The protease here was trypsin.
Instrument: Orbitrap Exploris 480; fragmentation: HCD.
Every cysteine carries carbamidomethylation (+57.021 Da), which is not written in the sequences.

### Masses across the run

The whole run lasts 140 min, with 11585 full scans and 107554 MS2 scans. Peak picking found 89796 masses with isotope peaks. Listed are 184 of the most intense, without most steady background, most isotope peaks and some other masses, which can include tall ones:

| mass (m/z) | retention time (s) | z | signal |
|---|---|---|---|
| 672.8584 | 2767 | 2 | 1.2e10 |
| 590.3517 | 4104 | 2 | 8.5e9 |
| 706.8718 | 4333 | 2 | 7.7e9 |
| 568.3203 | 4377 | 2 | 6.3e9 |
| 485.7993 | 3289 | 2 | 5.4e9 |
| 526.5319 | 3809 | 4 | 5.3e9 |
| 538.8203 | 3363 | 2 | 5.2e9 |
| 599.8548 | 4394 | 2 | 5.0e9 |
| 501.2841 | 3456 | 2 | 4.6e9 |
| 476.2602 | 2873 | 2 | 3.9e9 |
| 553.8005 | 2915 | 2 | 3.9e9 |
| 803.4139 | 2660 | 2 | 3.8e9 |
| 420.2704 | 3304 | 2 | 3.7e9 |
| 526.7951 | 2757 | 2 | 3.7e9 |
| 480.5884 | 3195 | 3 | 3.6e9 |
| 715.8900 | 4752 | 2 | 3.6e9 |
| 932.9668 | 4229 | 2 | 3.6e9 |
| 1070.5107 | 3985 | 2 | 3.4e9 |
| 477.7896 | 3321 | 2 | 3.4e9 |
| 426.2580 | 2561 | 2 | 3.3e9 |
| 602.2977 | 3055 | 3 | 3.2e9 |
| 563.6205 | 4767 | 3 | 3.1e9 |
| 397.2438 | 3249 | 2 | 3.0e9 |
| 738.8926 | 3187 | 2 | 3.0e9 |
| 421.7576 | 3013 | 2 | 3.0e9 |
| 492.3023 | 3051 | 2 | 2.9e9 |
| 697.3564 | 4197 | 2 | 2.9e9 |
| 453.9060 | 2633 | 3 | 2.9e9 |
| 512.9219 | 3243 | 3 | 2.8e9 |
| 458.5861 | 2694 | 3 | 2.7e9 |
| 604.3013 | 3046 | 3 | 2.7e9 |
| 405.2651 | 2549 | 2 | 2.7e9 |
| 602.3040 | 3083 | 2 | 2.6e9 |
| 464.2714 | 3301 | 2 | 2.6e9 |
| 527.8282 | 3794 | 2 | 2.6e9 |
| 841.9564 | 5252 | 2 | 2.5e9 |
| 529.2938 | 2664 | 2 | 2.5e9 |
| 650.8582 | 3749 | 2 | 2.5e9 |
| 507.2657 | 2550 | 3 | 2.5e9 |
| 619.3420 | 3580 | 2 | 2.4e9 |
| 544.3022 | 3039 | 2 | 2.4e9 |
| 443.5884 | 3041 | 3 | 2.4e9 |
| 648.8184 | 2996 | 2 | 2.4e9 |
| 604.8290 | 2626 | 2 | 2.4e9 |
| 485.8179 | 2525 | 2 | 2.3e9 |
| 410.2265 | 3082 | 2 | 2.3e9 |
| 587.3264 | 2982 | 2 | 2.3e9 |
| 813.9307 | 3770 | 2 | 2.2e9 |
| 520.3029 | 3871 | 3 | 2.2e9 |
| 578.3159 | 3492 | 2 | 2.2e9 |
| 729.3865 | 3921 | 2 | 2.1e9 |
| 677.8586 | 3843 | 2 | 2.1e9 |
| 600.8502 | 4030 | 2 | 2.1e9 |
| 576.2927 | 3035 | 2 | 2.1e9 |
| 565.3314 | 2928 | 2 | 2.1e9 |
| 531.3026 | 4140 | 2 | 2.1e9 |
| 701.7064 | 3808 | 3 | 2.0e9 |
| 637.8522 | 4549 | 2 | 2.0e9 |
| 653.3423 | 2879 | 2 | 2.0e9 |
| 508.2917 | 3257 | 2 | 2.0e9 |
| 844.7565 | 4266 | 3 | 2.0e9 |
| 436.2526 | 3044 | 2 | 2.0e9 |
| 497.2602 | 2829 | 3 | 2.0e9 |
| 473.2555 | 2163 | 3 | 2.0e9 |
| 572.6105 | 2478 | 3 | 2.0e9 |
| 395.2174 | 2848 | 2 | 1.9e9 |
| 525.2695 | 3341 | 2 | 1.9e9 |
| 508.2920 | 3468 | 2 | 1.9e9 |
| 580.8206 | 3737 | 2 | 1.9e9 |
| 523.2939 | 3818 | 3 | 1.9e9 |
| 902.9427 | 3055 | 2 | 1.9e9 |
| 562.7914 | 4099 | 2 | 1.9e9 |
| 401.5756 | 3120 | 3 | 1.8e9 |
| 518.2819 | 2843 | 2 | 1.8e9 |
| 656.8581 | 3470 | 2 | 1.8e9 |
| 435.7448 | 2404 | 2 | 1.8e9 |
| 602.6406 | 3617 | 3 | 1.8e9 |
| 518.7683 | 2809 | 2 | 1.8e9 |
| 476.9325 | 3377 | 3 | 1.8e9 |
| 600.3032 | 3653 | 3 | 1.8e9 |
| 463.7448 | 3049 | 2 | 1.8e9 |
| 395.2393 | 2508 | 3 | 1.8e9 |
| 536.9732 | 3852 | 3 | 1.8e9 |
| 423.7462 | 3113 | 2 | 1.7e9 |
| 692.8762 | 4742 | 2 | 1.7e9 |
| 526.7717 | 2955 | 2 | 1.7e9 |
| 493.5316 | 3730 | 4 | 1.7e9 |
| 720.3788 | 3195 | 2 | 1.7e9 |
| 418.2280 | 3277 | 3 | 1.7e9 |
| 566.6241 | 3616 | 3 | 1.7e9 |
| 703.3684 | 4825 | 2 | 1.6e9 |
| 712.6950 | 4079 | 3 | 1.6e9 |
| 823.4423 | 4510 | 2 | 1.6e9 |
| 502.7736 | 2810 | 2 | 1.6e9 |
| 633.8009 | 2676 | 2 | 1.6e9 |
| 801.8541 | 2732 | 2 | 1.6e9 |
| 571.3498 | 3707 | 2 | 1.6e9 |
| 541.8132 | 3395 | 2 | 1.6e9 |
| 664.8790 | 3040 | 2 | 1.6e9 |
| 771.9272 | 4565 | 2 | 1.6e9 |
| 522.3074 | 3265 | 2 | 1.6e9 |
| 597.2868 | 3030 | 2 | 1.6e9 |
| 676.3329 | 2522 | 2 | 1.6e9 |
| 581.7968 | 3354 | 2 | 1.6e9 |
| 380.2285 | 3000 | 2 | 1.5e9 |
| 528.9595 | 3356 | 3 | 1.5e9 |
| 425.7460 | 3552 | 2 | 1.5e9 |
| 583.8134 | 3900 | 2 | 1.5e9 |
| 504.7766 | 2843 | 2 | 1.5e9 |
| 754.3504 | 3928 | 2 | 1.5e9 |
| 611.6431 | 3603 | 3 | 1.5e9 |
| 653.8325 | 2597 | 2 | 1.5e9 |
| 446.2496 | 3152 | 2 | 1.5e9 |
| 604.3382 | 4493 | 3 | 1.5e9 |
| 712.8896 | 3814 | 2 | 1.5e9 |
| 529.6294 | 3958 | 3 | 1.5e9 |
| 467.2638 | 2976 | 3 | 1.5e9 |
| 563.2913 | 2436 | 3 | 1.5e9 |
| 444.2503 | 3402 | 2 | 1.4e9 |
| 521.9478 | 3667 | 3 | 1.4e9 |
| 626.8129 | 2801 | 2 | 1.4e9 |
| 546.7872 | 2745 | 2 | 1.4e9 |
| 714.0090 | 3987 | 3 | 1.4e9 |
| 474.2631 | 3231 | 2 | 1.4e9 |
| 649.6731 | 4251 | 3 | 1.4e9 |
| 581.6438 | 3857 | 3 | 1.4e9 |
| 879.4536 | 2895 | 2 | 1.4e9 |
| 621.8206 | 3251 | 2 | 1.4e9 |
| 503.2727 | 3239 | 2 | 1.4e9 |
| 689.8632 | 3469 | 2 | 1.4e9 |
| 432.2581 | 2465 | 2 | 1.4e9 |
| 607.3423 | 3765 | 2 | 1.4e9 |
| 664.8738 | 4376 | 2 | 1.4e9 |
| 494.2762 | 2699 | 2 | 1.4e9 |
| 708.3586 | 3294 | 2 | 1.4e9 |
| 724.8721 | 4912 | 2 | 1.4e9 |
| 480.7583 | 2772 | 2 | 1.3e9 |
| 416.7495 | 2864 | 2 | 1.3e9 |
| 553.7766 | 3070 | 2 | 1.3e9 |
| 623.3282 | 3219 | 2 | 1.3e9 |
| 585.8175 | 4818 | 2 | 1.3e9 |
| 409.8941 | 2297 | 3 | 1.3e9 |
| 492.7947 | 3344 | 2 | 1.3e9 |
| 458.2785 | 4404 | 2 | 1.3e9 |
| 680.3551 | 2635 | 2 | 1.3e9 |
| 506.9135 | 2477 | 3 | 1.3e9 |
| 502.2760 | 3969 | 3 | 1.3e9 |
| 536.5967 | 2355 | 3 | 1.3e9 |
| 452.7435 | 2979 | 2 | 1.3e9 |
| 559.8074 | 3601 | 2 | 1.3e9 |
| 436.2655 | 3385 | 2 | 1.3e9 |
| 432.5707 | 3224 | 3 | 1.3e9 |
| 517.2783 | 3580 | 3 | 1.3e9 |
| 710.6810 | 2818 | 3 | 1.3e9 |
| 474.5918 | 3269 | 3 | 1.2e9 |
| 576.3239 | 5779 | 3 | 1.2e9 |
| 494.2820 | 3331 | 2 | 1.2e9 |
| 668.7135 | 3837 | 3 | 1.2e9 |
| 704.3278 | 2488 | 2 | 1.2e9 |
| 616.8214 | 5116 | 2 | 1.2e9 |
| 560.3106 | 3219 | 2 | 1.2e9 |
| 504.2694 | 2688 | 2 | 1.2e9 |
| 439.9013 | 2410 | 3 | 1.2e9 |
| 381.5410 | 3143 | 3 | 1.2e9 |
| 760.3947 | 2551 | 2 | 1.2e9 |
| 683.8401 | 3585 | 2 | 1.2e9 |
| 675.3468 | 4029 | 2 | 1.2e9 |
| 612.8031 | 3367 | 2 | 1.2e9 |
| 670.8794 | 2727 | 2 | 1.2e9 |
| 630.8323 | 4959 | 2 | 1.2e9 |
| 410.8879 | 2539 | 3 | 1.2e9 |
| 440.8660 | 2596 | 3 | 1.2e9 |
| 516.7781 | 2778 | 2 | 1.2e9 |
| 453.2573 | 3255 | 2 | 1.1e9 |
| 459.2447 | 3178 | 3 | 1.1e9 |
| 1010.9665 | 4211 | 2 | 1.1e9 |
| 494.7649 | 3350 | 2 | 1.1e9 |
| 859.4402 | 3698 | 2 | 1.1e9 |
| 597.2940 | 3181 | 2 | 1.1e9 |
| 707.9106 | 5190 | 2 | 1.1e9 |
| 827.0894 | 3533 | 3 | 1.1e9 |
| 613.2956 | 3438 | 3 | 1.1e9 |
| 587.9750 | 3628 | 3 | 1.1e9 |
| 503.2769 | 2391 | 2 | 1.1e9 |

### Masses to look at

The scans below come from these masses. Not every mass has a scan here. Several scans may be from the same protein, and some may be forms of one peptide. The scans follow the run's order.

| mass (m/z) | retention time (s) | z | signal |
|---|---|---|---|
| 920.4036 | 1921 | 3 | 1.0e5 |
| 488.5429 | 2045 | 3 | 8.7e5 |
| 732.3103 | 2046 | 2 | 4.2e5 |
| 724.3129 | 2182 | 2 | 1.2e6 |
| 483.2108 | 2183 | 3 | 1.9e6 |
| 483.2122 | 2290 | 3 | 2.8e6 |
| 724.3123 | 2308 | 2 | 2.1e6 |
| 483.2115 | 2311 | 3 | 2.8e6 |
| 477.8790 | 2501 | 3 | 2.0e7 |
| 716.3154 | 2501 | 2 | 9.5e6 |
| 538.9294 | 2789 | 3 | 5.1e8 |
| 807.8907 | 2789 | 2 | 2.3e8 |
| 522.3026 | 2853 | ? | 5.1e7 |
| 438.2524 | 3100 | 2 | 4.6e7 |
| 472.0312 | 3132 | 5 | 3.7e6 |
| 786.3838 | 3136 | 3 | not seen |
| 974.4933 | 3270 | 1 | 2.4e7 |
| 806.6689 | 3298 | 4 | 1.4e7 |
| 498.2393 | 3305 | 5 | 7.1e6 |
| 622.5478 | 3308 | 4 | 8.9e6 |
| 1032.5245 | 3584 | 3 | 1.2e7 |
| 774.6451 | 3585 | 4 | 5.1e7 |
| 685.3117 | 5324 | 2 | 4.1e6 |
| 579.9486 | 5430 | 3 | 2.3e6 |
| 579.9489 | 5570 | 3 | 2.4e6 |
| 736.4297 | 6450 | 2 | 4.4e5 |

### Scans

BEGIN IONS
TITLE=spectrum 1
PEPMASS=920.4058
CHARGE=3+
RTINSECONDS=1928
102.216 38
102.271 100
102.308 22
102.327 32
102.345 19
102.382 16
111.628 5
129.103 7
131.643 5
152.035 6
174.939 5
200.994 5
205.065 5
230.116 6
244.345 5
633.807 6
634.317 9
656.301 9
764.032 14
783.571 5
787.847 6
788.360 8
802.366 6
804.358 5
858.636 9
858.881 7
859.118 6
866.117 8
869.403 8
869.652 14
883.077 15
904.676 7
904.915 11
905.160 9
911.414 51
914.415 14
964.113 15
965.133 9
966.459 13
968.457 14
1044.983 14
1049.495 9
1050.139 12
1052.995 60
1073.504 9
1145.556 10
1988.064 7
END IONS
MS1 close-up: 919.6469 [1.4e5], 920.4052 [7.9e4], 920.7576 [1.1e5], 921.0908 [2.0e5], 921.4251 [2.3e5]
Suggested sequence: unassigned

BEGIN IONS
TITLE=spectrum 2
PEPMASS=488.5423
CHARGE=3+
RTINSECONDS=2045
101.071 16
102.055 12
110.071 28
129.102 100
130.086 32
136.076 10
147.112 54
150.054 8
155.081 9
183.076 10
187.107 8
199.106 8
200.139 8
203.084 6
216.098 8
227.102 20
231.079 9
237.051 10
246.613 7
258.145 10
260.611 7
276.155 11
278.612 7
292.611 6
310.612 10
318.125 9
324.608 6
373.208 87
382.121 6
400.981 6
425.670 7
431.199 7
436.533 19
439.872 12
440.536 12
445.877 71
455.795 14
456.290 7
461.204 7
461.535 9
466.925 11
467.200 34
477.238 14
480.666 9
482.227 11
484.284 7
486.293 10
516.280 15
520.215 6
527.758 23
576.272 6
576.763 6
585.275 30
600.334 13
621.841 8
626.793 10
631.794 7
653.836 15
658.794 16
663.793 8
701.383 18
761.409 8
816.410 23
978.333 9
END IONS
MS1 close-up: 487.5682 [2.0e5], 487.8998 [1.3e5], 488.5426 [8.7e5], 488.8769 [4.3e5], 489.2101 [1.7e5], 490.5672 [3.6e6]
Suggested sequence: M[Oxidation]M[Oxidation]DTHDTNLPEK
Certainty: confident
Marked peaks: [(147.112, "y1"), (276.155, "y2"), (373.208, "y3"), (187.107, "y3++"), (486.293, "y4"), (600.334, "y5"), (701.383, "y6"), (816.410, "y7"), (477.238, "y8++"), (527.758, "y9++"), (585.275, "y10++"), (658.794, "y11++"), (324.608, "b5++"), (382.121, "b6++"), (978.333, "b8"), (129.102, "y1-H2O"), (130.086, "y1-NH3"), (258.145, "y2-H2O"), (576.272, "y10-H2O++"), (576.763, "y10-NH3++"), (626.793, "y11-CH4SO++"), (231.079, "b2-CH4SO"), (480.666, "b8-H2O++"), (199.106, "int(PE-CO)"), (216.098, "int(TN)"), (227.102, "int(PE)"), (102.055, "immonium E"), (110.071, "immonium H")]

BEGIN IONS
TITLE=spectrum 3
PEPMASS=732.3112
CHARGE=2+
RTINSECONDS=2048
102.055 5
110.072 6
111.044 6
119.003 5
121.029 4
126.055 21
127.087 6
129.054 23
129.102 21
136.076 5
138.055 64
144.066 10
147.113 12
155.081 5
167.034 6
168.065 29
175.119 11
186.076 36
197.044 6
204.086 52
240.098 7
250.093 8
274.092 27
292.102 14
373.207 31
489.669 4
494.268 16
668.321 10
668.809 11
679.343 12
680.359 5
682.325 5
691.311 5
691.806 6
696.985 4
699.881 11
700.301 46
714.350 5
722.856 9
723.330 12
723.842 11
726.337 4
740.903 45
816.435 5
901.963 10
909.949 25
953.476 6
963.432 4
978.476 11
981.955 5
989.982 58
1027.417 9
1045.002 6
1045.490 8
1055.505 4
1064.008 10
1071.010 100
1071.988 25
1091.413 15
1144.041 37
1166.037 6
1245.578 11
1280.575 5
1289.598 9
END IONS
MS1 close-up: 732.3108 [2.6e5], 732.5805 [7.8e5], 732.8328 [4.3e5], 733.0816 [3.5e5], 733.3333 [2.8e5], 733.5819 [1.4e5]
Suggested sequence: M[Oxidation]M[Oxidation]DTHDTNLPEK
Certainty: fairly confident
Marked peaks: [(147.113, "y1"), (373.207, "y3"), (953.476, "y8"), (489.669, "b8++"), (1091.413, "b9"), (129.102, "y1-H2O"), (1027.417, "b9-CH4SO"), (102.055, "immonium E"), (110.072, "immonium H")]

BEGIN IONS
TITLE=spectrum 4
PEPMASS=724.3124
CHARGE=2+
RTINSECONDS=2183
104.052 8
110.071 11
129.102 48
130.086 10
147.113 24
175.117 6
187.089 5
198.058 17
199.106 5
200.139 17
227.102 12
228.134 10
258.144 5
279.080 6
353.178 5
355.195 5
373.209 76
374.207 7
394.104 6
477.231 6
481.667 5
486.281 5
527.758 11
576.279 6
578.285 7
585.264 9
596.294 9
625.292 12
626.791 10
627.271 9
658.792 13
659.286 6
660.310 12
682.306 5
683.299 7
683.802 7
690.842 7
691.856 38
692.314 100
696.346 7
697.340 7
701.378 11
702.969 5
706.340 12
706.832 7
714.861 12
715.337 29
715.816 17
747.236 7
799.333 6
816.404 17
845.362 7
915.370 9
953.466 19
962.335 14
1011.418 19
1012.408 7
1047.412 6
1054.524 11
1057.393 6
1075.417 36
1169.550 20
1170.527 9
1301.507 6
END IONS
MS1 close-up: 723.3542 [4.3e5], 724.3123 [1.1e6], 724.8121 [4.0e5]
Compared with scan 2, the neutral mass is about 15.99 Da lighter. Shared peaks include scan 2's y3, y4, y6, y7, y8++, y9++, y10++ and y11++. Moved by the same mass: that scan's b8 to 962.335.
Suggested sequence: MM[Oxidation]DTHDTNLPEK
Certainty: fairly confident
Runners-up: M[Oxidation]MDTHDTNLPEK [doubtful]
Positional isomers that this scan does not fully resolve.
Marked peaks under the best match: [(147.113, "y1"), (373.209, "y3"), (486.281, "y4"), (701.378, "y6"), (816.404, "y7"), (953.466, "y8"), (477.231, "y8++"), (1054.524, "y9"), (527.758, "y9++"), (1169.550, "y10"), (585.264, "y10++"), (658.792, "y11++"), (279.080, "b2"), (394.104, "b3"), (747.236, "b6"), (962.335, "b8"), (481.667, "b8++"), (1075.417, "b9"), (1301.507, "b11"), (129.102, "y1-H2O"), (130.086, "y1-NH3"), (258.144, "y2-H2O"), (355.195, "y3-H2O"), (576.279, "y10-H2O++"), (626.791, "y11-CH4SO++"), (1011.418, "b9-CH4SO"), (1057.393, "b9-H2O"), (1047.412, "a9"), (692.314, "p-CH4SO++"), (104.052, "immonium M"), (110.071, "immonium H")]

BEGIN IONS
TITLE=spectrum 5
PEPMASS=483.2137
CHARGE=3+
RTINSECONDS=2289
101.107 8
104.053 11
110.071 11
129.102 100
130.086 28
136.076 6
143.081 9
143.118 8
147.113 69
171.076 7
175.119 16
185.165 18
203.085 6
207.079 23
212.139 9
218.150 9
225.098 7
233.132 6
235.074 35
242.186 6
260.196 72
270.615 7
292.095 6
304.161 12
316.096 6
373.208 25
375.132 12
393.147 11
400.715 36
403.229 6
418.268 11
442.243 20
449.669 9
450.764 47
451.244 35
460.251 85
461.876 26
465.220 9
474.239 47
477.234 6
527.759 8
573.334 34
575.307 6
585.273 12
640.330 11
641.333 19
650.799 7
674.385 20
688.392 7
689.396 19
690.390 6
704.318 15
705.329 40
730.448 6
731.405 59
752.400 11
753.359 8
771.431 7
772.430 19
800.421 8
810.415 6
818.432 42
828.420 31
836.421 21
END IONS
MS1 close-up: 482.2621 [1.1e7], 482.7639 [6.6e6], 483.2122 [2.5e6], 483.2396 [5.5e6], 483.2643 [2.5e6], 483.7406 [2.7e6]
Same neutral mass as scan 4, in a different charge state, but 2 min later. A modification may sit on another residue here, which would move the fragments between the two sites. The peaks in common include that scan's y1, y3, y8++, y9++ and y10++.
Suggested sequence: M[Oxidation]MDTHDTNLPEK
Certainty: tentative
Runners-up: MM[Oxidation]DTHDTNLPEK [doubtful]
Positional isomers that this scan does not fully resolve.
Marked peaks under the best match: [(147.113, "y1"), (373.208, "y3"), (477.234, "y8++"), (527.759, "y9++"), (585.273, "y10++"), (650.799, "y11++"), (129.102, "y1-H2O"), (130.086, "y1-NH3"), (461.876, "p-CH4SO+++"), (101.107, "immonium K"), (104.053, "immonium M"), (110.071, "immonium H")]
Probably co-isolated: M[Oxidation]SGTIGVER (2+, m/z 483.24): y1 175.119, b2 235.074, b3 292.095, y2 304.161, y3 403.229, y4 460.251, y5 573.334, y6 674.385, y7 731.405, y8 818.432

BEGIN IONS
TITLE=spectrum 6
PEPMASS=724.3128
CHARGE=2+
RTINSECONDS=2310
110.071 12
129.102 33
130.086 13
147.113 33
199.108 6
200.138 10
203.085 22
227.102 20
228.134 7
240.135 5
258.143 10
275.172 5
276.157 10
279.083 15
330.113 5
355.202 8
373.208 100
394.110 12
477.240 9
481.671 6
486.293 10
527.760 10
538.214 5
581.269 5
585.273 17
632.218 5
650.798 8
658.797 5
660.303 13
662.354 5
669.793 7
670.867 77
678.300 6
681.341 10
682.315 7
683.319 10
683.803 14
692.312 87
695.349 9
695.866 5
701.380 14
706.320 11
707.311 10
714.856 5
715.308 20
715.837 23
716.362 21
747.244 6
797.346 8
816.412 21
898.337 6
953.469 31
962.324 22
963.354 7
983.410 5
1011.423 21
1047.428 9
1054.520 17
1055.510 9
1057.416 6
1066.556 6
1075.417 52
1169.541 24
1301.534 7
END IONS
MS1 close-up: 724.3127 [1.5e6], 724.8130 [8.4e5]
The same precursor as scan 4, but 2 min later. Recurring here: scan 4's y7, y8, y8++, y9, y9++, y10, y10++ and y11++.
Suggested sequence: MM[Oxidation]DTHDTNLPEK
Certainty: tentative
Runners-up: M[Oxidation]MDTHDTNLPEK [tentative]
Positional isomers that this scan does not fully resolve.
Marked peaks under the best match: [(147.113, "y1"), (276.157, "y2"), (373.208, "y3"), (486.293, "y4"), (701.380, "y6"), (816.412, "y7"), (953.469, "y8"), (477.240, "y8++"), (1054.520, "y9"), (527.760, "y9++"), (1169.541, "y10"), (585.273, "y10++"), (658.797, "y11++"), (279.083, "b2"), (394.110, "b3"), (632.218, "b5"), (747.244, "b6"), (962.324, "b8"), (481.671, "b8++"), (1075.417, "b9"), (538.214, "b9++"), (129.102, "y1-H2O"), (130.086, "y1-NH3"), (258.143, "y2-H2O"), (355.202, "y3-H2O"), (330.113, "b3-CH4SO"), (898.337, "b8-CH4SO"), (1011.423, "b9-CH4SO"), (1057.416, "b9-H2O"), (1047.428, "a9"), (692.312, "p-CH4SO++"), (715.308, "p-H2O++"), (199.108, "int(PE-CO)"), (200.138, "int(NL-CO)"), (227.102, "int(PE)"), (228.134, "int(NL)"), (110.071, "immonium H")]

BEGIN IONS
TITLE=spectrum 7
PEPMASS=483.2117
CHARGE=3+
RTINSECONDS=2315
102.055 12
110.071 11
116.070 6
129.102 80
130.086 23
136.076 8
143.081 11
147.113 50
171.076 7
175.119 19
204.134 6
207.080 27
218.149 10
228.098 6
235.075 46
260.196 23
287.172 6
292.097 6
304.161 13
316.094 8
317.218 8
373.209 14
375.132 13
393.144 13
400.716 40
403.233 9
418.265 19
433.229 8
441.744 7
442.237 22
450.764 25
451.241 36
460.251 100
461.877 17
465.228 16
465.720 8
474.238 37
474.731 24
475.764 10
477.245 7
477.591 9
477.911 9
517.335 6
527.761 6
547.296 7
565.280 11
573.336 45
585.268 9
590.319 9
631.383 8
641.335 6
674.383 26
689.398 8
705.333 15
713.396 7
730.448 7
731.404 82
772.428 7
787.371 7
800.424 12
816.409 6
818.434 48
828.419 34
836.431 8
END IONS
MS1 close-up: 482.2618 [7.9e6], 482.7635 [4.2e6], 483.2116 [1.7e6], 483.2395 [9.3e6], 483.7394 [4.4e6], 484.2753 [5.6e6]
Same neutral mass as scan 4, at another charge, but 2 min later. Recurring here: scan 4's y1, y3, y7, y9++ and y10++.
Suggested sequence: MM[Oxidation]DTHDTNLPEK
Certainty: tentative
Runners-up: M[Oxidation]MDTHDTNLPEK [tentative]
Positional isomers that this scan does not fully resolve.
Marked peaks under the best match: [(147.113, "y1"), (373.209, "y3"), (816.409, "y7"), (477.245, "y8++"), (527.761, "y9++"), (585.268, "y10++"), (129.102, "y1-H2O"), (130.086, "y1-NH3"), (461.877, "p-CH4SO+++"), (102.055, "immonium E"), (110.071, "immonium H")]
Probably co-isolated: M[Oxidation]SGTIGVER (2+, m/z 483.24): y1 175.119, b2 235.075, b3 292.097, y2 304.161, b4 393.144, y3 403.233, y4 460.251, y5 573.336, y6 674.383, y7 731.404, y8 818.434

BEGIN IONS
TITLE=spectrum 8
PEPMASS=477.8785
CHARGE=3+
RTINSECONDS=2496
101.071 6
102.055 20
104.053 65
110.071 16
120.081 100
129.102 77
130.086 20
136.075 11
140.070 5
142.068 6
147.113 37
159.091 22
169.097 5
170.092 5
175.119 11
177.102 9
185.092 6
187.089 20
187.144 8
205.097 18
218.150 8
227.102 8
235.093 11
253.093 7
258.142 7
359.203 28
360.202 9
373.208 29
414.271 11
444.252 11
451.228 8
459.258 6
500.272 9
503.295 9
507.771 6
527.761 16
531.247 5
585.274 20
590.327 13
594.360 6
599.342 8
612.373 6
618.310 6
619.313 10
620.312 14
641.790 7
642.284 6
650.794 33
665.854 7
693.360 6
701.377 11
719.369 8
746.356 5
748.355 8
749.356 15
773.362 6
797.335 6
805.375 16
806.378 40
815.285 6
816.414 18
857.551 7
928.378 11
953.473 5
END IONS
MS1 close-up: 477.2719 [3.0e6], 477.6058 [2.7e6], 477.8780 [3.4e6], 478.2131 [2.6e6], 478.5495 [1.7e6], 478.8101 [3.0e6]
Against scan 4, the neutral mass is about 16.00 Da lighter. Shared peaks include scan 4's y1, y3, y6, y7, y8, y9++ and y10++. Moved by the same mass, divided by the ion's charge: that scan's y11++ to 650.794.
Suggested sequence: MMDTHDTNLPEK
Certainty: confident
Marked peaks: [(147.113, "y1"), (373.208, "y3"), (701.377, "y6"), (816.414, "y7"), (953.473, "y8"), (527.761, "y9++"), (585.274, "y10++"), (650.794, "y11++"), (129.102, "y1-H2O"), (130.086, "y1-NH3"), (258.142, "y2-H2O"), (641.790, "y11-H2O++"), (642.284, "y11-NH3++"), (235.093, "a2"), (102.055, "immonium E"), (104.053, "immonium M"), (110.071, "immonium H")]

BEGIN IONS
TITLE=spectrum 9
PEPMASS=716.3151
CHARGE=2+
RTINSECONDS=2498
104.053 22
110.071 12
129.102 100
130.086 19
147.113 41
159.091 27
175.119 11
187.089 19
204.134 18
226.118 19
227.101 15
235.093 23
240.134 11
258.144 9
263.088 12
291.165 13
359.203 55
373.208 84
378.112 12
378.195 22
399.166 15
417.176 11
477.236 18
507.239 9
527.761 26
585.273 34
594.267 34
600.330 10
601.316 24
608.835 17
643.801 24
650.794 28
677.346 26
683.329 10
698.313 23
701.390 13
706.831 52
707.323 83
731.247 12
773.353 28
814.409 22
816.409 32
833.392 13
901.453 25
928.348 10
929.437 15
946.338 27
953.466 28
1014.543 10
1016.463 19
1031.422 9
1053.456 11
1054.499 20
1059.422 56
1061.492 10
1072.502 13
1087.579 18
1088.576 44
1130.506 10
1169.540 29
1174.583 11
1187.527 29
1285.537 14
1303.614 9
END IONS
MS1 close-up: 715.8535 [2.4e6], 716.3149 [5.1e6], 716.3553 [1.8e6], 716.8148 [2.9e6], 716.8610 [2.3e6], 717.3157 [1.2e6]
Same neutral mass as scan 8, in a different charge state and at about the same time. Shared peaks include scan 8's y1, y3, y7, y8, y9++, y10++ and y11++.
Suggested sequence: MMDTHDTNLPEK
Certainty: confident
Marked peaks: [(147.113, "y1"), (373.208, "y3"), (600.330, "y5"), (816.409, "y7"), (953.466, "y8"), (477.236, "y8++"), (527.761, "y9++"), (1169.540, "y10"), (585.273, "y10++"), (650.794, "y11++"), (263.088, "b2"), (378.112, "b3"), (731.247, "b6"), (946.338, "b8"), (1059.422, "b9"), (129.102, "y1-H2O"), (130.086, "y1-NH3"), (258.144, "y2-H2O"), (235.093, "a2"), (1031.422, "a9"), (227.101, "int(PE)"), (104.053, "immonium M"), (110.071, "immonium H")]
Probably co-isolated: ETWLKNQGDPSR (2+, m/z 715.85): y1 175.119, y3 359.203, b3 417.176, y7 773.353, y8 901.453, b9 1072.502

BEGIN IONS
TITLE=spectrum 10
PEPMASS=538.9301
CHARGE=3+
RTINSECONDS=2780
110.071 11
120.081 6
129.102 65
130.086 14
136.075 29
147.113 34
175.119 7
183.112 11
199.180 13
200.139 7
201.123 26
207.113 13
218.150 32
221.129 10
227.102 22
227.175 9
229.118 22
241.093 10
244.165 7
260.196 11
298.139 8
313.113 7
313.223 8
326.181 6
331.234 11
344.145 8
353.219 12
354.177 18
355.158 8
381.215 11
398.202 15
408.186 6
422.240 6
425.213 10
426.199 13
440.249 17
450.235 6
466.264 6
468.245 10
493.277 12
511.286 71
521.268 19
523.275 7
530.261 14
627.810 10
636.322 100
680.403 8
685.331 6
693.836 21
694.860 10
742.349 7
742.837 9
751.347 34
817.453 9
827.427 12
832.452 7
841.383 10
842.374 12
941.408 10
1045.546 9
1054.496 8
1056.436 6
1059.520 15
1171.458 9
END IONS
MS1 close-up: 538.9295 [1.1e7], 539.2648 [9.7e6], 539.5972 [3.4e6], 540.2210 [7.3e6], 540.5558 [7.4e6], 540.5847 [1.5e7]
Suggested sequence: IDDPENNHSYVIAK
Certainty: confident
Marked peaks: [(147.113, "y1"), (218.150, "y2"), (331.234, "y3"), (680.403, "y6"), (817.453, "y7"), (1045.546, "y9"), (523.275, "y9++"), (636.322, "y11++"), (693.836, "y12++"), (751.347, "y13++"), (229.118, "b2"), (344.145, "b3"), (129.102, "y1-H2O"), (130.086, "y1-NH3"), (200.139, "y2-H2O"), (313.223, "y3-H2O"), (627.810, "y11-NH3++"), (742.349, "y13-H2O++"), (742.837, "y13-NH3++"), (201.123, "a2"), (227.102, "int(PE)"), (110.071, "immonium H"), (136.075, "immonium Y")]

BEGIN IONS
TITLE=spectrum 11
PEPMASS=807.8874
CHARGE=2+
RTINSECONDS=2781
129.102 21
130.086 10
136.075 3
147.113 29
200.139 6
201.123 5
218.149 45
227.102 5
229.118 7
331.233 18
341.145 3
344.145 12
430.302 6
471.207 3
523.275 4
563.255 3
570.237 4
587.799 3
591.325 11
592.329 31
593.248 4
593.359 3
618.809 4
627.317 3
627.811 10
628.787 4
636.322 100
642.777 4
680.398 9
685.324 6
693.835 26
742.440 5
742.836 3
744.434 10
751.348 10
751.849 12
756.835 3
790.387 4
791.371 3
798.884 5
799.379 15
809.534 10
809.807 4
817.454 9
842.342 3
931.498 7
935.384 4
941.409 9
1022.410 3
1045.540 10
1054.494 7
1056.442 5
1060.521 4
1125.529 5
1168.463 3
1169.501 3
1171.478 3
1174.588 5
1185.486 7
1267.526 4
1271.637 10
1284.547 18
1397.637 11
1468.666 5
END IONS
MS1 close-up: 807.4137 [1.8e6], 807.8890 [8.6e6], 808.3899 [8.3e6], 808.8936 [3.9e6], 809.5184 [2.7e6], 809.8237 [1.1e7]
Same neutral mass as scan 10, in a different charge state and at about the same time. Recurring here: that scan's y3, y6, y7, y9, y9++, y11++, y12++ and y13++.
Suggested sequence: IDDPENNHSYVIAK
Certainty: confident
Marked peaks: [(147.113, "y1"), (218.149, "y2"), (331.233, "y3"), (430.302, "y4"), (593.359, "y5"), (680.398, "y6"), (817.454, "y7"), (931.498, "y8"), (1045.540, "y9"), (523.275, "y9++"), (1174.588, "y10"), (587.799, "y10++"), (1271.637, "y11"), (636.322, "y11++"), (693.835, "y12++"), (751.348, "y13++"), (229.118, "b2"), (344.145, "b3"), (570.237, "b5"), (935.384, "b8"), (1022.410, "b9"), (1185.486, "b10"), (593.248, "b10++"), (1284.547, "b11"), (642.777, "b11++"), (1397.637, "b12"), (1468.666, "b13"), (129.102, "y1-H2O"), (130.086, "y1-NH3"), (200.139, "y2-H2O"), (627.317, "y11-H2O++"), (627.811, "y11-NH3++"), (685.324, "y12-NH3++"), (742.836, "y13-NH3++"), (1267.526, "b11-NH3"), (201.123, "a2"), (798.884, "p-H2O++"), (799.379, "p-NH3++"), (227.102, "int(PE)"), (341.145, "int(PEN)"), (136.075, "immonium Y"), (751.849, "y13++ isotope")]

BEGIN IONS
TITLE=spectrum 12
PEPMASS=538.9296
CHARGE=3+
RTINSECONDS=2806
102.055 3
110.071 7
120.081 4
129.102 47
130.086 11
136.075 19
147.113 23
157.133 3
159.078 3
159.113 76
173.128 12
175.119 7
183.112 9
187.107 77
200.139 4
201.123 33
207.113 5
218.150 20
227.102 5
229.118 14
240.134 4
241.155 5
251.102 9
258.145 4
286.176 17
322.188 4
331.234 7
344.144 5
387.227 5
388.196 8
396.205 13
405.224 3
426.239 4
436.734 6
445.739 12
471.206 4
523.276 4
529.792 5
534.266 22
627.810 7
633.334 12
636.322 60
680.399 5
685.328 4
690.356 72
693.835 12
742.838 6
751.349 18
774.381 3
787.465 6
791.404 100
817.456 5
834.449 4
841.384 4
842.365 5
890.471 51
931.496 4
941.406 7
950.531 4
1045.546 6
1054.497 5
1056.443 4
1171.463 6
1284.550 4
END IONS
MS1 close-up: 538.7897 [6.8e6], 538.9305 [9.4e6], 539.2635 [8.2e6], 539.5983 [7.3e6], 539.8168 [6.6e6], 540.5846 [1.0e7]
The same precursor as scan 10 and at about the same time. Shared peaks include scan 10's y3, y6, y7, y9, y9++, y11++, y12++ and y13++.
Suggested sequence: IDDPENNHSYVIAK
Certainty: confident
Marked peaks: [(147.113, "y1"), (218.150, "y2"), (331.234, "y3"), (680.399, "y6"), (817.456, "y7"), (931.496, "y8"), (1045.546, "y9"), (523.276, "y9++"), (636.322, "y11++"), (693.835, "y12++"), (751.349, "y13++"), (229.118, "b2"), (344.144, "b3"), (1284.550, "b11"), (129.102, "y1-H2O"), (130.086, "y1-NH3"), (200.139, "y2-H2O"), (627.810, "y11-NH3++"), (685.328, "y12-NH3++"), (742.838, "y13-NH3++"), (201.123, "a2"), (102.055, "immonium E"), (110.071, "immonium H"), (136.075, "immonium Y")]

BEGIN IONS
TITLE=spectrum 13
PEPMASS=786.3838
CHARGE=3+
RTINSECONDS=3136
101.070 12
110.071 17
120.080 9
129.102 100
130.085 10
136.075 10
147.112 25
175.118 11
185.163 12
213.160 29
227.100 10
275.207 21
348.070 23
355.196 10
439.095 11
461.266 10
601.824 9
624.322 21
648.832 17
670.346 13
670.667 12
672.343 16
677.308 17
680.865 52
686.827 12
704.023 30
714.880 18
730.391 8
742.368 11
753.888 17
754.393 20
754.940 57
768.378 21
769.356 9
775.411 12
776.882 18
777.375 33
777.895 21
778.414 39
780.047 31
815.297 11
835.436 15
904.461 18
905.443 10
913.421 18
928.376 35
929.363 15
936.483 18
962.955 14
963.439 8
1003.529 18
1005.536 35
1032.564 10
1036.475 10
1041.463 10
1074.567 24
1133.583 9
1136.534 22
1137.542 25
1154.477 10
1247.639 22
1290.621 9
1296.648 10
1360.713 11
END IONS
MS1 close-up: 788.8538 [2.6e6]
Suggested sequence: MDTHDTNLPEKAVELEEEKK via the M+1 peak
Certainty: confident
Marked peaks: [(147.112, "y1"), (275.207, "y2"), (775.411, "y6"), (904.461, "y7"), (1003.529, "y8"), (1074.567, "y9"), (714.880, "y12++"), (936.483, "y16++"), (670.346, "y17+++"), (704.023, "y18+++"), (742.368, "y19+++"), (815.297, "b7"), (928.376, "b8"), (1154.477, "b10"), (677.308, "b12++"), (1041.463, "b18++"), (129.102, "y1-H2O"), (130.085, "y1-NH3"), (780.047, "p-H2O+++"), (355.196, "int(PEK)"), (110.071, "immonium H")]

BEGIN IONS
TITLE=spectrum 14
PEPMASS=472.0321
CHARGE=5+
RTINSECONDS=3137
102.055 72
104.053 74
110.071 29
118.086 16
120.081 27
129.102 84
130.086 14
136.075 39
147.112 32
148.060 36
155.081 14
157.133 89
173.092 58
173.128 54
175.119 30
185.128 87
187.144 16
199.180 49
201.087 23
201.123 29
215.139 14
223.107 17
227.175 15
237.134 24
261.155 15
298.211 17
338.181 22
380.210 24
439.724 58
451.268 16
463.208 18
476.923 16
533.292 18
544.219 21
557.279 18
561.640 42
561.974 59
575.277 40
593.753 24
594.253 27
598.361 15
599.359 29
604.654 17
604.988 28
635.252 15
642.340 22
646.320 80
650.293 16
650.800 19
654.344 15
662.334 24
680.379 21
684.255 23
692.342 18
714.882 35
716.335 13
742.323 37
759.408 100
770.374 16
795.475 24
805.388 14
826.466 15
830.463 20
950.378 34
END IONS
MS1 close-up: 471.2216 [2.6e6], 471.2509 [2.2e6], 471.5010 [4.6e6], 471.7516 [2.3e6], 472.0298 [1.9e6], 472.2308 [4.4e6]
Suggested sequence: MDTHDTNLPEKAVELEEEKK
Certainty: tentative
Marked peaks: [(147.112, "y1"), (533.292, "y4"), (662.334, "y5"), (714.882, "y12++"), (476.923, "y12+++"), (129.102, "y1-H2O"), (130.086, "y1-NH3"), (102.055, "immonium E"), (104.053, "immonium M"), (110.071, "immonium H")]

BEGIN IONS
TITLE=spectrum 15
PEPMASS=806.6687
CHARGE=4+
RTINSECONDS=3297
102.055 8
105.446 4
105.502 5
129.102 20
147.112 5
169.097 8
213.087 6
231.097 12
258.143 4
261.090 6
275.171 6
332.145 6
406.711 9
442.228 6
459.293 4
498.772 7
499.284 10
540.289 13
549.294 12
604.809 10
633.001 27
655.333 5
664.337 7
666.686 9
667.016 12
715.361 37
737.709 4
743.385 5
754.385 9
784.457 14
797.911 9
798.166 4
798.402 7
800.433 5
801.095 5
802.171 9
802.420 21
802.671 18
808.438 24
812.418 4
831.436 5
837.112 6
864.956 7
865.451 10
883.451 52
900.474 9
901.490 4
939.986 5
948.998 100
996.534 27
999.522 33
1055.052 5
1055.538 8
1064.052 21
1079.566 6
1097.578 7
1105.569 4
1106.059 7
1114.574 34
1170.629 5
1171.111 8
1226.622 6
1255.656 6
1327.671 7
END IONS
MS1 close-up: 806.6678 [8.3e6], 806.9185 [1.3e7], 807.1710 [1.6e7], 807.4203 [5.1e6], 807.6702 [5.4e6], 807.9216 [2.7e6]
Suggested sequence: KAAEVSEPALTETPAEEATKEEKPVEAIQK
Certainty: confident
Marked peaks: [(147.112, "y1"), (275.171, "y2"), (459.293, "y4"), (784.457, "y7"), (1170.629, "y10"), (800.433, "y14++"), (864.956, "y15++"), (900.474, "y16++"), (948.998, "y17++"), (633.001, "y17+++"), (999.522, "y18++"), (666.686, "y18+++"), (1064.052, "y19++"), (1114.574, "y20++"), (743.385, "y20+++"), (1171.111, "y21++"), (837.112, "y23+++"), (499.284, "b5"), (715.361, "b7"), (812.418, "b8"), (406.711, "b8++"), (883.451, "b9"), (442.228, "b9++"), (996.534, "b10"), (498.772, "b10++"), (1097.578, "b11"), (549.294, "b11++"), (1226.622, "b12"), (1327.671, "b13"), (664.337, "b13++"), (129.102, "y1-H2O"), (258.143, "y2-NH3"), (939.986, "y17-H2O++"), (1055.538, "y19-NH3++"), (1105.569, "y20-H2O++"), (1106.059, "y20-NH3++"), (1079.566, "b11-H2O"), (540.289, "b11-H2O++"), (604.809, "b12-H2O++"), (655.333, "b13-H2O++"), (802.171, "p-H2O++++"), (802.420, "p-NH3++++"), (169.097, "int(PA)"), (213.087, "int(TE-H2O)"), (231.097, "int(TE)"), (332.145, "int(TET)"), (102.055, "immonium E"), (667.016, "y18+++ isotope"), (802.671, "p-NH3++++ isotope"), (865.451, "y15++ isotope")]

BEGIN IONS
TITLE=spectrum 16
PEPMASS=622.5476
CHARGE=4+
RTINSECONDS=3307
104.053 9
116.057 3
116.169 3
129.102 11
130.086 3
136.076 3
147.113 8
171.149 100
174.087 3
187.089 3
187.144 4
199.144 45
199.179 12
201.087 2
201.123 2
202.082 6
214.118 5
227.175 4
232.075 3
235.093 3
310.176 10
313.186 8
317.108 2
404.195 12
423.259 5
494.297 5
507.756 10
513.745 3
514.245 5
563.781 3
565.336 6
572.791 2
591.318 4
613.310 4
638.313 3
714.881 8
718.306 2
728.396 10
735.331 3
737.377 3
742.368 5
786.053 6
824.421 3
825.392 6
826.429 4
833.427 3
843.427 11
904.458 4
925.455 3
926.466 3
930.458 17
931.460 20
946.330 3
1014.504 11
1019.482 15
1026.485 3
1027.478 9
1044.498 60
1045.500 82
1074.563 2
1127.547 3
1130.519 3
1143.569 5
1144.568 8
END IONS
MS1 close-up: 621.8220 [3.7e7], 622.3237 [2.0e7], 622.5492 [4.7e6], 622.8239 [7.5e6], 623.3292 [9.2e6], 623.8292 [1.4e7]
Suggested sequence: MMDTHDTNLPEKAVELEEEKK
Certainty: fairly confident
Marked peaks: [(147.113, "y1"), (904.458, "y7"), (1074.563, "y9"), (714.881, "y12++"), (742.368, "y19+++"), (786.053, "y20+++"), (946.330, "b8"), (129.102, "y1-H2O"), (130.086, "y1-NH3"), (235.093, "a2"), (104.053, "immonium M")]
Probably co-isolated: VVNSDYAAIYK (2+, m/z 621.82): b2 199.144, y2 310.176, b3 313.186, y3 423.259, y4 494.297, y5 565.336, y6 728.396, y7 843.427, y8 930.458, y9 1044.498, y10 1143.569

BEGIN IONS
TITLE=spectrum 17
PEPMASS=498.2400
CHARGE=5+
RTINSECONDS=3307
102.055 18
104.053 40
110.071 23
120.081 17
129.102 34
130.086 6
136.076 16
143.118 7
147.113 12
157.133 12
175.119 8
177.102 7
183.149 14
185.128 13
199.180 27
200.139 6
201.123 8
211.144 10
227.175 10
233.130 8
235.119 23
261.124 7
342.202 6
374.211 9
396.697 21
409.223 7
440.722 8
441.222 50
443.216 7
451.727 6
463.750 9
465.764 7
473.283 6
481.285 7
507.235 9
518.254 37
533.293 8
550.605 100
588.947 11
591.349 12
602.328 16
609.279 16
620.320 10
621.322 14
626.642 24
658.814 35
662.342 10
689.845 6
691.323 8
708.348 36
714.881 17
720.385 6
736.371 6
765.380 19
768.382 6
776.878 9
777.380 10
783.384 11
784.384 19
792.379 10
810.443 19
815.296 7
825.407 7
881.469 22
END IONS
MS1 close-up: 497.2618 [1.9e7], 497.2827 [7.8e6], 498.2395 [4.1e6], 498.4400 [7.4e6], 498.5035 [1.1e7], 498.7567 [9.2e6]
Suggested sequence: MMDTHDTNLPEKAVELEEEKK
Certainty: fairly confident
Marked peaks: [(147.113, "y1"), (533.293, "y4"), (662.342, "y5"), (714.881, "y12++"), (792.379, "b14++"), (609.279, "b16+++"), (129.102, "y1-H2O"), (130.086, "y1-NH3"), (102.055, "immonium E"), (104.053, "immonium M"), (110.071, "immonium H")]

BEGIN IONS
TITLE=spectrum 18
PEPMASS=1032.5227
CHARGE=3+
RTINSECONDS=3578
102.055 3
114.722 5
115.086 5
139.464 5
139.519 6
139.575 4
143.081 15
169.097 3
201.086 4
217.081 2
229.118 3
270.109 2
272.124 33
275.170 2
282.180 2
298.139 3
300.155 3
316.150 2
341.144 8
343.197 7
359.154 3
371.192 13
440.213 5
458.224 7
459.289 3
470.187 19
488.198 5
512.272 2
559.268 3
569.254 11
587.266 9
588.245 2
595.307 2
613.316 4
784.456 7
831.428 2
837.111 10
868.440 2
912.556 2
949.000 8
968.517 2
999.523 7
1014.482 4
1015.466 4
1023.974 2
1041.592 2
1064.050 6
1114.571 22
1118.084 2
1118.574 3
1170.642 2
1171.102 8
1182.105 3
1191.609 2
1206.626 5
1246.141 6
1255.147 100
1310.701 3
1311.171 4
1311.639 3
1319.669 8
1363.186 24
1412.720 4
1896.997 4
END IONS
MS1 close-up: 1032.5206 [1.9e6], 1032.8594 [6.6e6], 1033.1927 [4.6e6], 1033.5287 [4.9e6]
Compared with scan 15, this peptide measures about 128.10 Da lighter. The peaks in common include that scan's y4, y7, y10, y17++, y18++, y19++, y20++ and y21++. Moved by the same mass: that scan's b5 to 371.192 (b4 here), b7 to 587.266 (b6 here), b10 to 868.440 (b9 here).
Suggested sequence: AAEVSEPALTETPAEEATKEEKPVEAIQK
Certainty: confident
Marked peaks: [(275.170, "y2"), (459.289, "y4"), (784.456, "y7"), (912.556, "y8"), (1041.592, "y9"), (1170.642, "y10"), (1896.997, "y17"), (949.000, "y17++"), (999.523, "y18++"), (1064.050, "y19++"), (1114.571, "y20++"), (1171.102, "y21++"), (1206.626, "y22++"), (1255.147, "y23++"), (1319.669, "y24++"), (1363.186, "y25++"), (1412.720, "y26++"), (143.081, "b2"), (272.124, "b3"), (371.192, "b4"), (458.224, "b5"), (587.266, "b6"), (868.440, "b9"), (1246.141, "y23-H2O++"), (1311.171, "y24-NH3++"), (440.213, "b5-H2O"), (569.254, "b6-H2O"), (115.086, "a2"), (343.197, "a4"), (559.268, "a6"), (169.097, "int(PA)"), (201.086, "int(AE)"), (217.081, "int(SE)"), (229.118, "int(EV)"), (282.180, "int(PAL)"), (298.139, "int(EPA)"), (300.155, "int(AEV)"), (316.150, "int(EVS)"), (512.272, "int(PALTE)"), (613.316, "int(PALTET)"), (102.055, "immonium E")]

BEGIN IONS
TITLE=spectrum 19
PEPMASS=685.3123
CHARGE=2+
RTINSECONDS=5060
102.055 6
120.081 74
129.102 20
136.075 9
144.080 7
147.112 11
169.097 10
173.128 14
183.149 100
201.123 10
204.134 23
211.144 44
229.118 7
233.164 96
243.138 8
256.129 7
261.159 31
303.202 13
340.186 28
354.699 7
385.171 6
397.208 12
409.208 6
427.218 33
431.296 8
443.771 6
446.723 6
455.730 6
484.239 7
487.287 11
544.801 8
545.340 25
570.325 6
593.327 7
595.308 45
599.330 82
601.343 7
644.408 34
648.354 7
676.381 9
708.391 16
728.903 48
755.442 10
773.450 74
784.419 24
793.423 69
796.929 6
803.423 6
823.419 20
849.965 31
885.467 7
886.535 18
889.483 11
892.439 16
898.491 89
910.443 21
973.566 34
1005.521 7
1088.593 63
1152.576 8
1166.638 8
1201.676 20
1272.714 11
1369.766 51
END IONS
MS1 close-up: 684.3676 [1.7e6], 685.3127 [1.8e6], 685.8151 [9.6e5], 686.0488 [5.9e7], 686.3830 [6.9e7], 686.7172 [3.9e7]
Suggested sequence: SLMQLAEDM[Oxidation]GMK
Certainty: doubtful
Runners-up: SLMQLAEDMGM[Oxidation]K [doubtful]; SLM[Oxidation]QLAEDMGMK [doubtful]
Positional isomers that this scan does not fully resolve.
Marked peaks under the best match: [(147.112, "y1"), (201.123, "b2"), (129.102, "y1-H2O"), (173.128, "a2"), (102.055, "immonium E")]
Probably co-isolated: IFPIESPAIDSIEVNKVGK (3+, m/z 686.05): y2 204.134, b2 261.159, y3 303.202, y4 431.296, y5 545.340, y6 644.408, y7 773.450, b7 784.419, y8 886.535, y9 973.566, y10 1088.593, y11 1201.676, y12 1272.714, y13 1369.766

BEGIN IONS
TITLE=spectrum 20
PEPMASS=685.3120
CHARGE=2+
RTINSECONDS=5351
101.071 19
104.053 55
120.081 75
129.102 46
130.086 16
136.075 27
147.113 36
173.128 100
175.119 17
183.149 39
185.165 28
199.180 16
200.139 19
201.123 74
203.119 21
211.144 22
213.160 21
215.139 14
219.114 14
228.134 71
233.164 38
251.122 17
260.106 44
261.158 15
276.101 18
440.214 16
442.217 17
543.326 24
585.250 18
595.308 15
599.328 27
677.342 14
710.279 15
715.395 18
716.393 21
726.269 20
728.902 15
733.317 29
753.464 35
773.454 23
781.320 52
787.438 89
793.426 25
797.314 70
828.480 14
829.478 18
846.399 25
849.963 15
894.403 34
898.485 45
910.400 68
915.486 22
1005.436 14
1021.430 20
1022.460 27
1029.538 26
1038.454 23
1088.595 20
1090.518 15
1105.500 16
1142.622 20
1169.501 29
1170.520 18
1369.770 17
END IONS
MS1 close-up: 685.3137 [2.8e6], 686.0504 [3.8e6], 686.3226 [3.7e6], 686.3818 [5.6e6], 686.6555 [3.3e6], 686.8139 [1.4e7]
Suggested sequence: SLMQLAEDM[Oxidation]GMK
Certainty: leaning
Runners-up: SLMQLAEDMGM[Oxidation]K [doubtful]; SLM[Oxidation]QLAEDMGMK [doubtful]
Positional isomers that this scan does not fully resolve.
Marked peaks under the best match: [(147.113, "y1"), (726.269, "y6"), (797.314, "y7"), (910.400, "y8"), (1038.454, "y9"), (1169.501, "y10"), (585.250, "y10++"), (201.123, "b2"), (129.102, "y1-H2O"), (130.086, "y1-NH3"), (733.317, "y7-CH4SO"), (846.399, "y8-CH4SO"), (1021.430, "y9-NH3"), (1105.500, "y10-CH4SO"), (442.217, "b4-H2O"), (173.128, "a2"), (101.071, "immonium Q"), (104.053, "immonium M")]

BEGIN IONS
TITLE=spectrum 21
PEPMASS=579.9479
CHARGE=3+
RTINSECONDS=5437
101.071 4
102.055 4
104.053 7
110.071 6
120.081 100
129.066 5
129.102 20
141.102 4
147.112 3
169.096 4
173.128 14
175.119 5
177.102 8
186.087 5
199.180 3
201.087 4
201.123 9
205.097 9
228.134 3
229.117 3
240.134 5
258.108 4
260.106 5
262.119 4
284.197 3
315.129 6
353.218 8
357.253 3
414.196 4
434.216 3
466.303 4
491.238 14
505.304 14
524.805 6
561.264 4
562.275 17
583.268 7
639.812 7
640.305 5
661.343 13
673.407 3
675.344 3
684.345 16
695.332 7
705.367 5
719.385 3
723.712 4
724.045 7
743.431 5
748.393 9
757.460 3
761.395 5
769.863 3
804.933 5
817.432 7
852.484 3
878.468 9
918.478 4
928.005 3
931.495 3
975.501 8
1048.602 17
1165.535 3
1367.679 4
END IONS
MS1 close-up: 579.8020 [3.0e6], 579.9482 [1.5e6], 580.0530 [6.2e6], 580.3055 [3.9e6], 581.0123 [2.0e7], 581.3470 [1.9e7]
Suggested sequence: SLMQLAEDMGMKVER
Certainty: fairly confident
Marked peaks: [(175.119, "y1"), (719.385, "y6"), (1165.535, "y10"), (583.268, "y10++"), (639.812, "y11++"), (201.123, "b2"), (695.332, "y12-NH3++"), (173.128, "a2"), (101.071, "immonium Q"), (102.055, "immonium E"), (104.053, "immonium M")]
Probably co-isolated: FGGAEVFIKPASHGTGVVAGGAMR (4+, m/z 579.80): b2 205.097, b3 262.119, y4 434.216, y5 491.238, b6 561.264, y6 562.275, y7 661.343, y9 817.432, y10 918.478, y11 975.501, y15 1367.679

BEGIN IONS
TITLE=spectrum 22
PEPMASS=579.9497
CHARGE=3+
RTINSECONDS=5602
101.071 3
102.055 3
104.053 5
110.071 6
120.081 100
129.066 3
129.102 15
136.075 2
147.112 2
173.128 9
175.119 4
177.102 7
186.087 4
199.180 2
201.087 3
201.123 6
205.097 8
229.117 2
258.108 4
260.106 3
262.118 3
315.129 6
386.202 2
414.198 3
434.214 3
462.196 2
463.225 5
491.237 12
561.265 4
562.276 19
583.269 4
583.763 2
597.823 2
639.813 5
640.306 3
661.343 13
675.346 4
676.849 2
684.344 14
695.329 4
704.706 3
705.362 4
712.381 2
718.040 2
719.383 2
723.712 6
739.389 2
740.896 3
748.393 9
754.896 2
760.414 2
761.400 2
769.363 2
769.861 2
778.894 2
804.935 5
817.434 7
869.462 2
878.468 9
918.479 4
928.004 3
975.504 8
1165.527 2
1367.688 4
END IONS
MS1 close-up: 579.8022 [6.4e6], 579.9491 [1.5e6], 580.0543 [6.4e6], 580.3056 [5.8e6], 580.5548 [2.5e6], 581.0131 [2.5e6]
The same precursor as scan 21, but 3 min later. Recurring here: that scan's b2, y1, y6, y10, y10++ and y11++.
Suggested sequence: SLMQLAEDMGMKVER
Certainty: fairly confident
Marked peaks: [(175.119, "y1"), (719.383, "y6"), (1165.527, "y10"), (583.269, "y10++"), (639.813, "y11++"), (769.363, "y13++"), (201.123, "b2"), (386.202, "y3-NH3"), (695.329, "y12-NH3++"), (173.128, "a2"), (101.071, "immonium Q"), (102.055, "immonium E"), (104.053, "immonium M"), (769.861, "y13++ isotope")]
Probably co-isolated: FGGAEVFIKPASHGTGVVAGGAMR (4+, m/z 579.80): b2 205.097, b3 262.118, y4 434.214, b5 462.196, y5 491.237, b6 561.265, y6 562.276, y7 661.343, y8 760.414, y9 817.434, y10 918.479, y11 975.504, y15 1367.688

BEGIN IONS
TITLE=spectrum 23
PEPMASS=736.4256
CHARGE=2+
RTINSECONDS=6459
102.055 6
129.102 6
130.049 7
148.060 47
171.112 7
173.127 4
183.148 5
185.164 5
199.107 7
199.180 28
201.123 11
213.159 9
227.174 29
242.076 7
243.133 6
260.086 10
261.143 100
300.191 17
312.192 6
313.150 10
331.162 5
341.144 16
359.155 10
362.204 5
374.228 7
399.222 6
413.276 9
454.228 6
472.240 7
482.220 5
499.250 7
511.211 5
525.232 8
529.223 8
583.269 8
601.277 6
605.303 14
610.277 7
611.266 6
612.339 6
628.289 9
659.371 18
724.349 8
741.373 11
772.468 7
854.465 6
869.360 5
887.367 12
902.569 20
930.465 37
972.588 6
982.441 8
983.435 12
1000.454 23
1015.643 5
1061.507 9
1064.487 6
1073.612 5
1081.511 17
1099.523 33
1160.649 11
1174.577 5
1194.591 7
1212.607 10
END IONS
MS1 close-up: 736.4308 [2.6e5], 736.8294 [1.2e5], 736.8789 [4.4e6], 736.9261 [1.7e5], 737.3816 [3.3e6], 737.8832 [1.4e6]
Suggested sequence: TPLSTSILPSITNK
Certainty: fairly confident
Marked peaks: [(362.204, "y3"), (659.371, "y6"), (1073.612, "y10"), (1160.649, "y11"), (199.107, "b2"), (312.192, "b3"), (399.222, "b4"), (129.102, "y1-H2O"), (171.112, "a2")]

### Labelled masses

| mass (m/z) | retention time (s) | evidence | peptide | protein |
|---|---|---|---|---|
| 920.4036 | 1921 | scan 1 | unlabelled | - |
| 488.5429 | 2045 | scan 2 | M[Oxidation]M[Oxidation]DTHDTNLPEK | DUF349 domain-containing protein (A0A3E4I2I1) |
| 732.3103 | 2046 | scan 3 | M[Oxidation]M[Oxidation]DTHDTNLPEK | DUF349 domain-containing protein (A0A3E4I2I1) |
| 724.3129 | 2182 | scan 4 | MM[Oxidation]DTHDTNLPEK (site uncertain) | DUF349 domain-containing protein (A0A3E4I2I1) |
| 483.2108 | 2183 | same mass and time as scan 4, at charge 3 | MM[Oxidation]DTHDTNLPEK (site uncertain) | DUF349 domain-containing protein (A0A3E4I2I1) |
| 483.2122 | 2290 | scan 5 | M[Oxidation]MDTHDTNLPEK (site uncertain) | DUF349 domain-containing protein (A0A3E4I2I1) |
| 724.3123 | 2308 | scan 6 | MM[Oxidation]DTHDTNLPEK (site uncertain) | DUF349 domain-containing protein (A0A3E4I2I1) |
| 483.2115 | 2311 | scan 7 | MM[Oxidation]DTHDTNLPEK (site uncertain) | DUF349 domain-containing protein (A0A3E4I2I1) |
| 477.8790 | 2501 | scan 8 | MMDTHDTNLPEK | DUF349 domain-containing protein (A0A3E4I2I1) |
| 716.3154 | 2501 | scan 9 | MMDTHDTNLPEK | DUF349 domain-containing protein (A0A3E4I2I1) |
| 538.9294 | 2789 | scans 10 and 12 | IDDPENNHSYVIAK | Branched-chain-amino-acid aminotransferase (A0AAQ0LKW1) |
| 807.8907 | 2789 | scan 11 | IDDPENNHSYVIAK | Branched-chain-amino-acid aminotransferase (A0AAQ0LKW1) |
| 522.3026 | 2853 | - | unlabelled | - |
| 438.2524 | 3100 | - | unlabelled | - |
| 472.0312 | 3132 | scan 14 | MDTHDTNLPEKAVELEEEKK (uncertain) | DUF349 domain-containing protein (A0A3E4I2I1), if the peptide is right |
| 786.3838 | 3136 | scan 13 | MDTHDTNLPEKAVELEEEKK via the M+1 peak | DUF349 domain-containing protein (A0A3E4I2I1) |
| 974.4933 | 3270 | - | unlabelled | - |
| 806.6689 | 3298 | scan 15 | KAAEVSEPALTETPAEEATKEEKPVEAIQK | DUF349 domain-containing protein (A0A3E4I2I1) |
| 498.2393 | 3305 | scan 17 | MMDTHDTNLPEKAVELEEEKK | DUF349 domain-containing protein (A0A3E4I2I1) |
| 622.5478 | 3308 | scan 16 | MMDTHDTNLPEKAVELEEEKK | DUF349 domain-containing protein (A0A3E4I2I1) |
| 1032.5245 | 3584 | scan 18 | AAEVSEPALTETPAEEATKEEKPVEAIQK | DUF349 domain-containing protein (A0A3E4I2I1) |
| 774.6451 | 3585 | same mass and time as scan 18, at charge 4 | AAEVSEPALTETPAEEATKEEKPVEAIQK | DUF349 domain-containing protein (A0A3E4I2I1) |
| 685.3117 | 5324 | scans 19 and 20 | SLMQLAEDM[Oxidation]GMK (site uncertain) | Branched-chain-amino-acid aminotransferase (A0AAQ0LKW1) |
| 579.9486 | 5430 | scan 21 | SLMQLAEDMGMKVER | Branched-chain-amino-acid aminotransferase (A0AAQ0LKW1) |
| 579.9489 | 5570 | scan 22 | SLMQLAEDMGMKVER | Branched-chain-amino-acid aminotransferase (A0AAQ0LKW1) |
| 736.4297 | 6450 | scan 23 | TPLSTSILPSITNK | Branched-chain-amino-acid aminotransferase (A0AAQ0LKW1) |

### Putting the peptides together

- Scans 2, 3, 4, 5, 6, 7, 8, 9, 13, 15, 16, 17 and 18: 5 peptides of DUF349 domain-containing protein (DWX27_23765, A0A3E4I2I1, Bacteroides intestinalis). These scans cover residues 1-50 of its 618 residues. Scan 14 may belong here too.
- Scans 10, 11, 12, 20, 21, 22 and 23: 4 peptides of Branched-chain-amino-acid aminotransferase (DWX27_19135, A0AAQ0LKW1, Bacteroides intestinalis). These scans cover residues 235-263 and 292-305 of its 339 residues. Scan 19 may belong here too.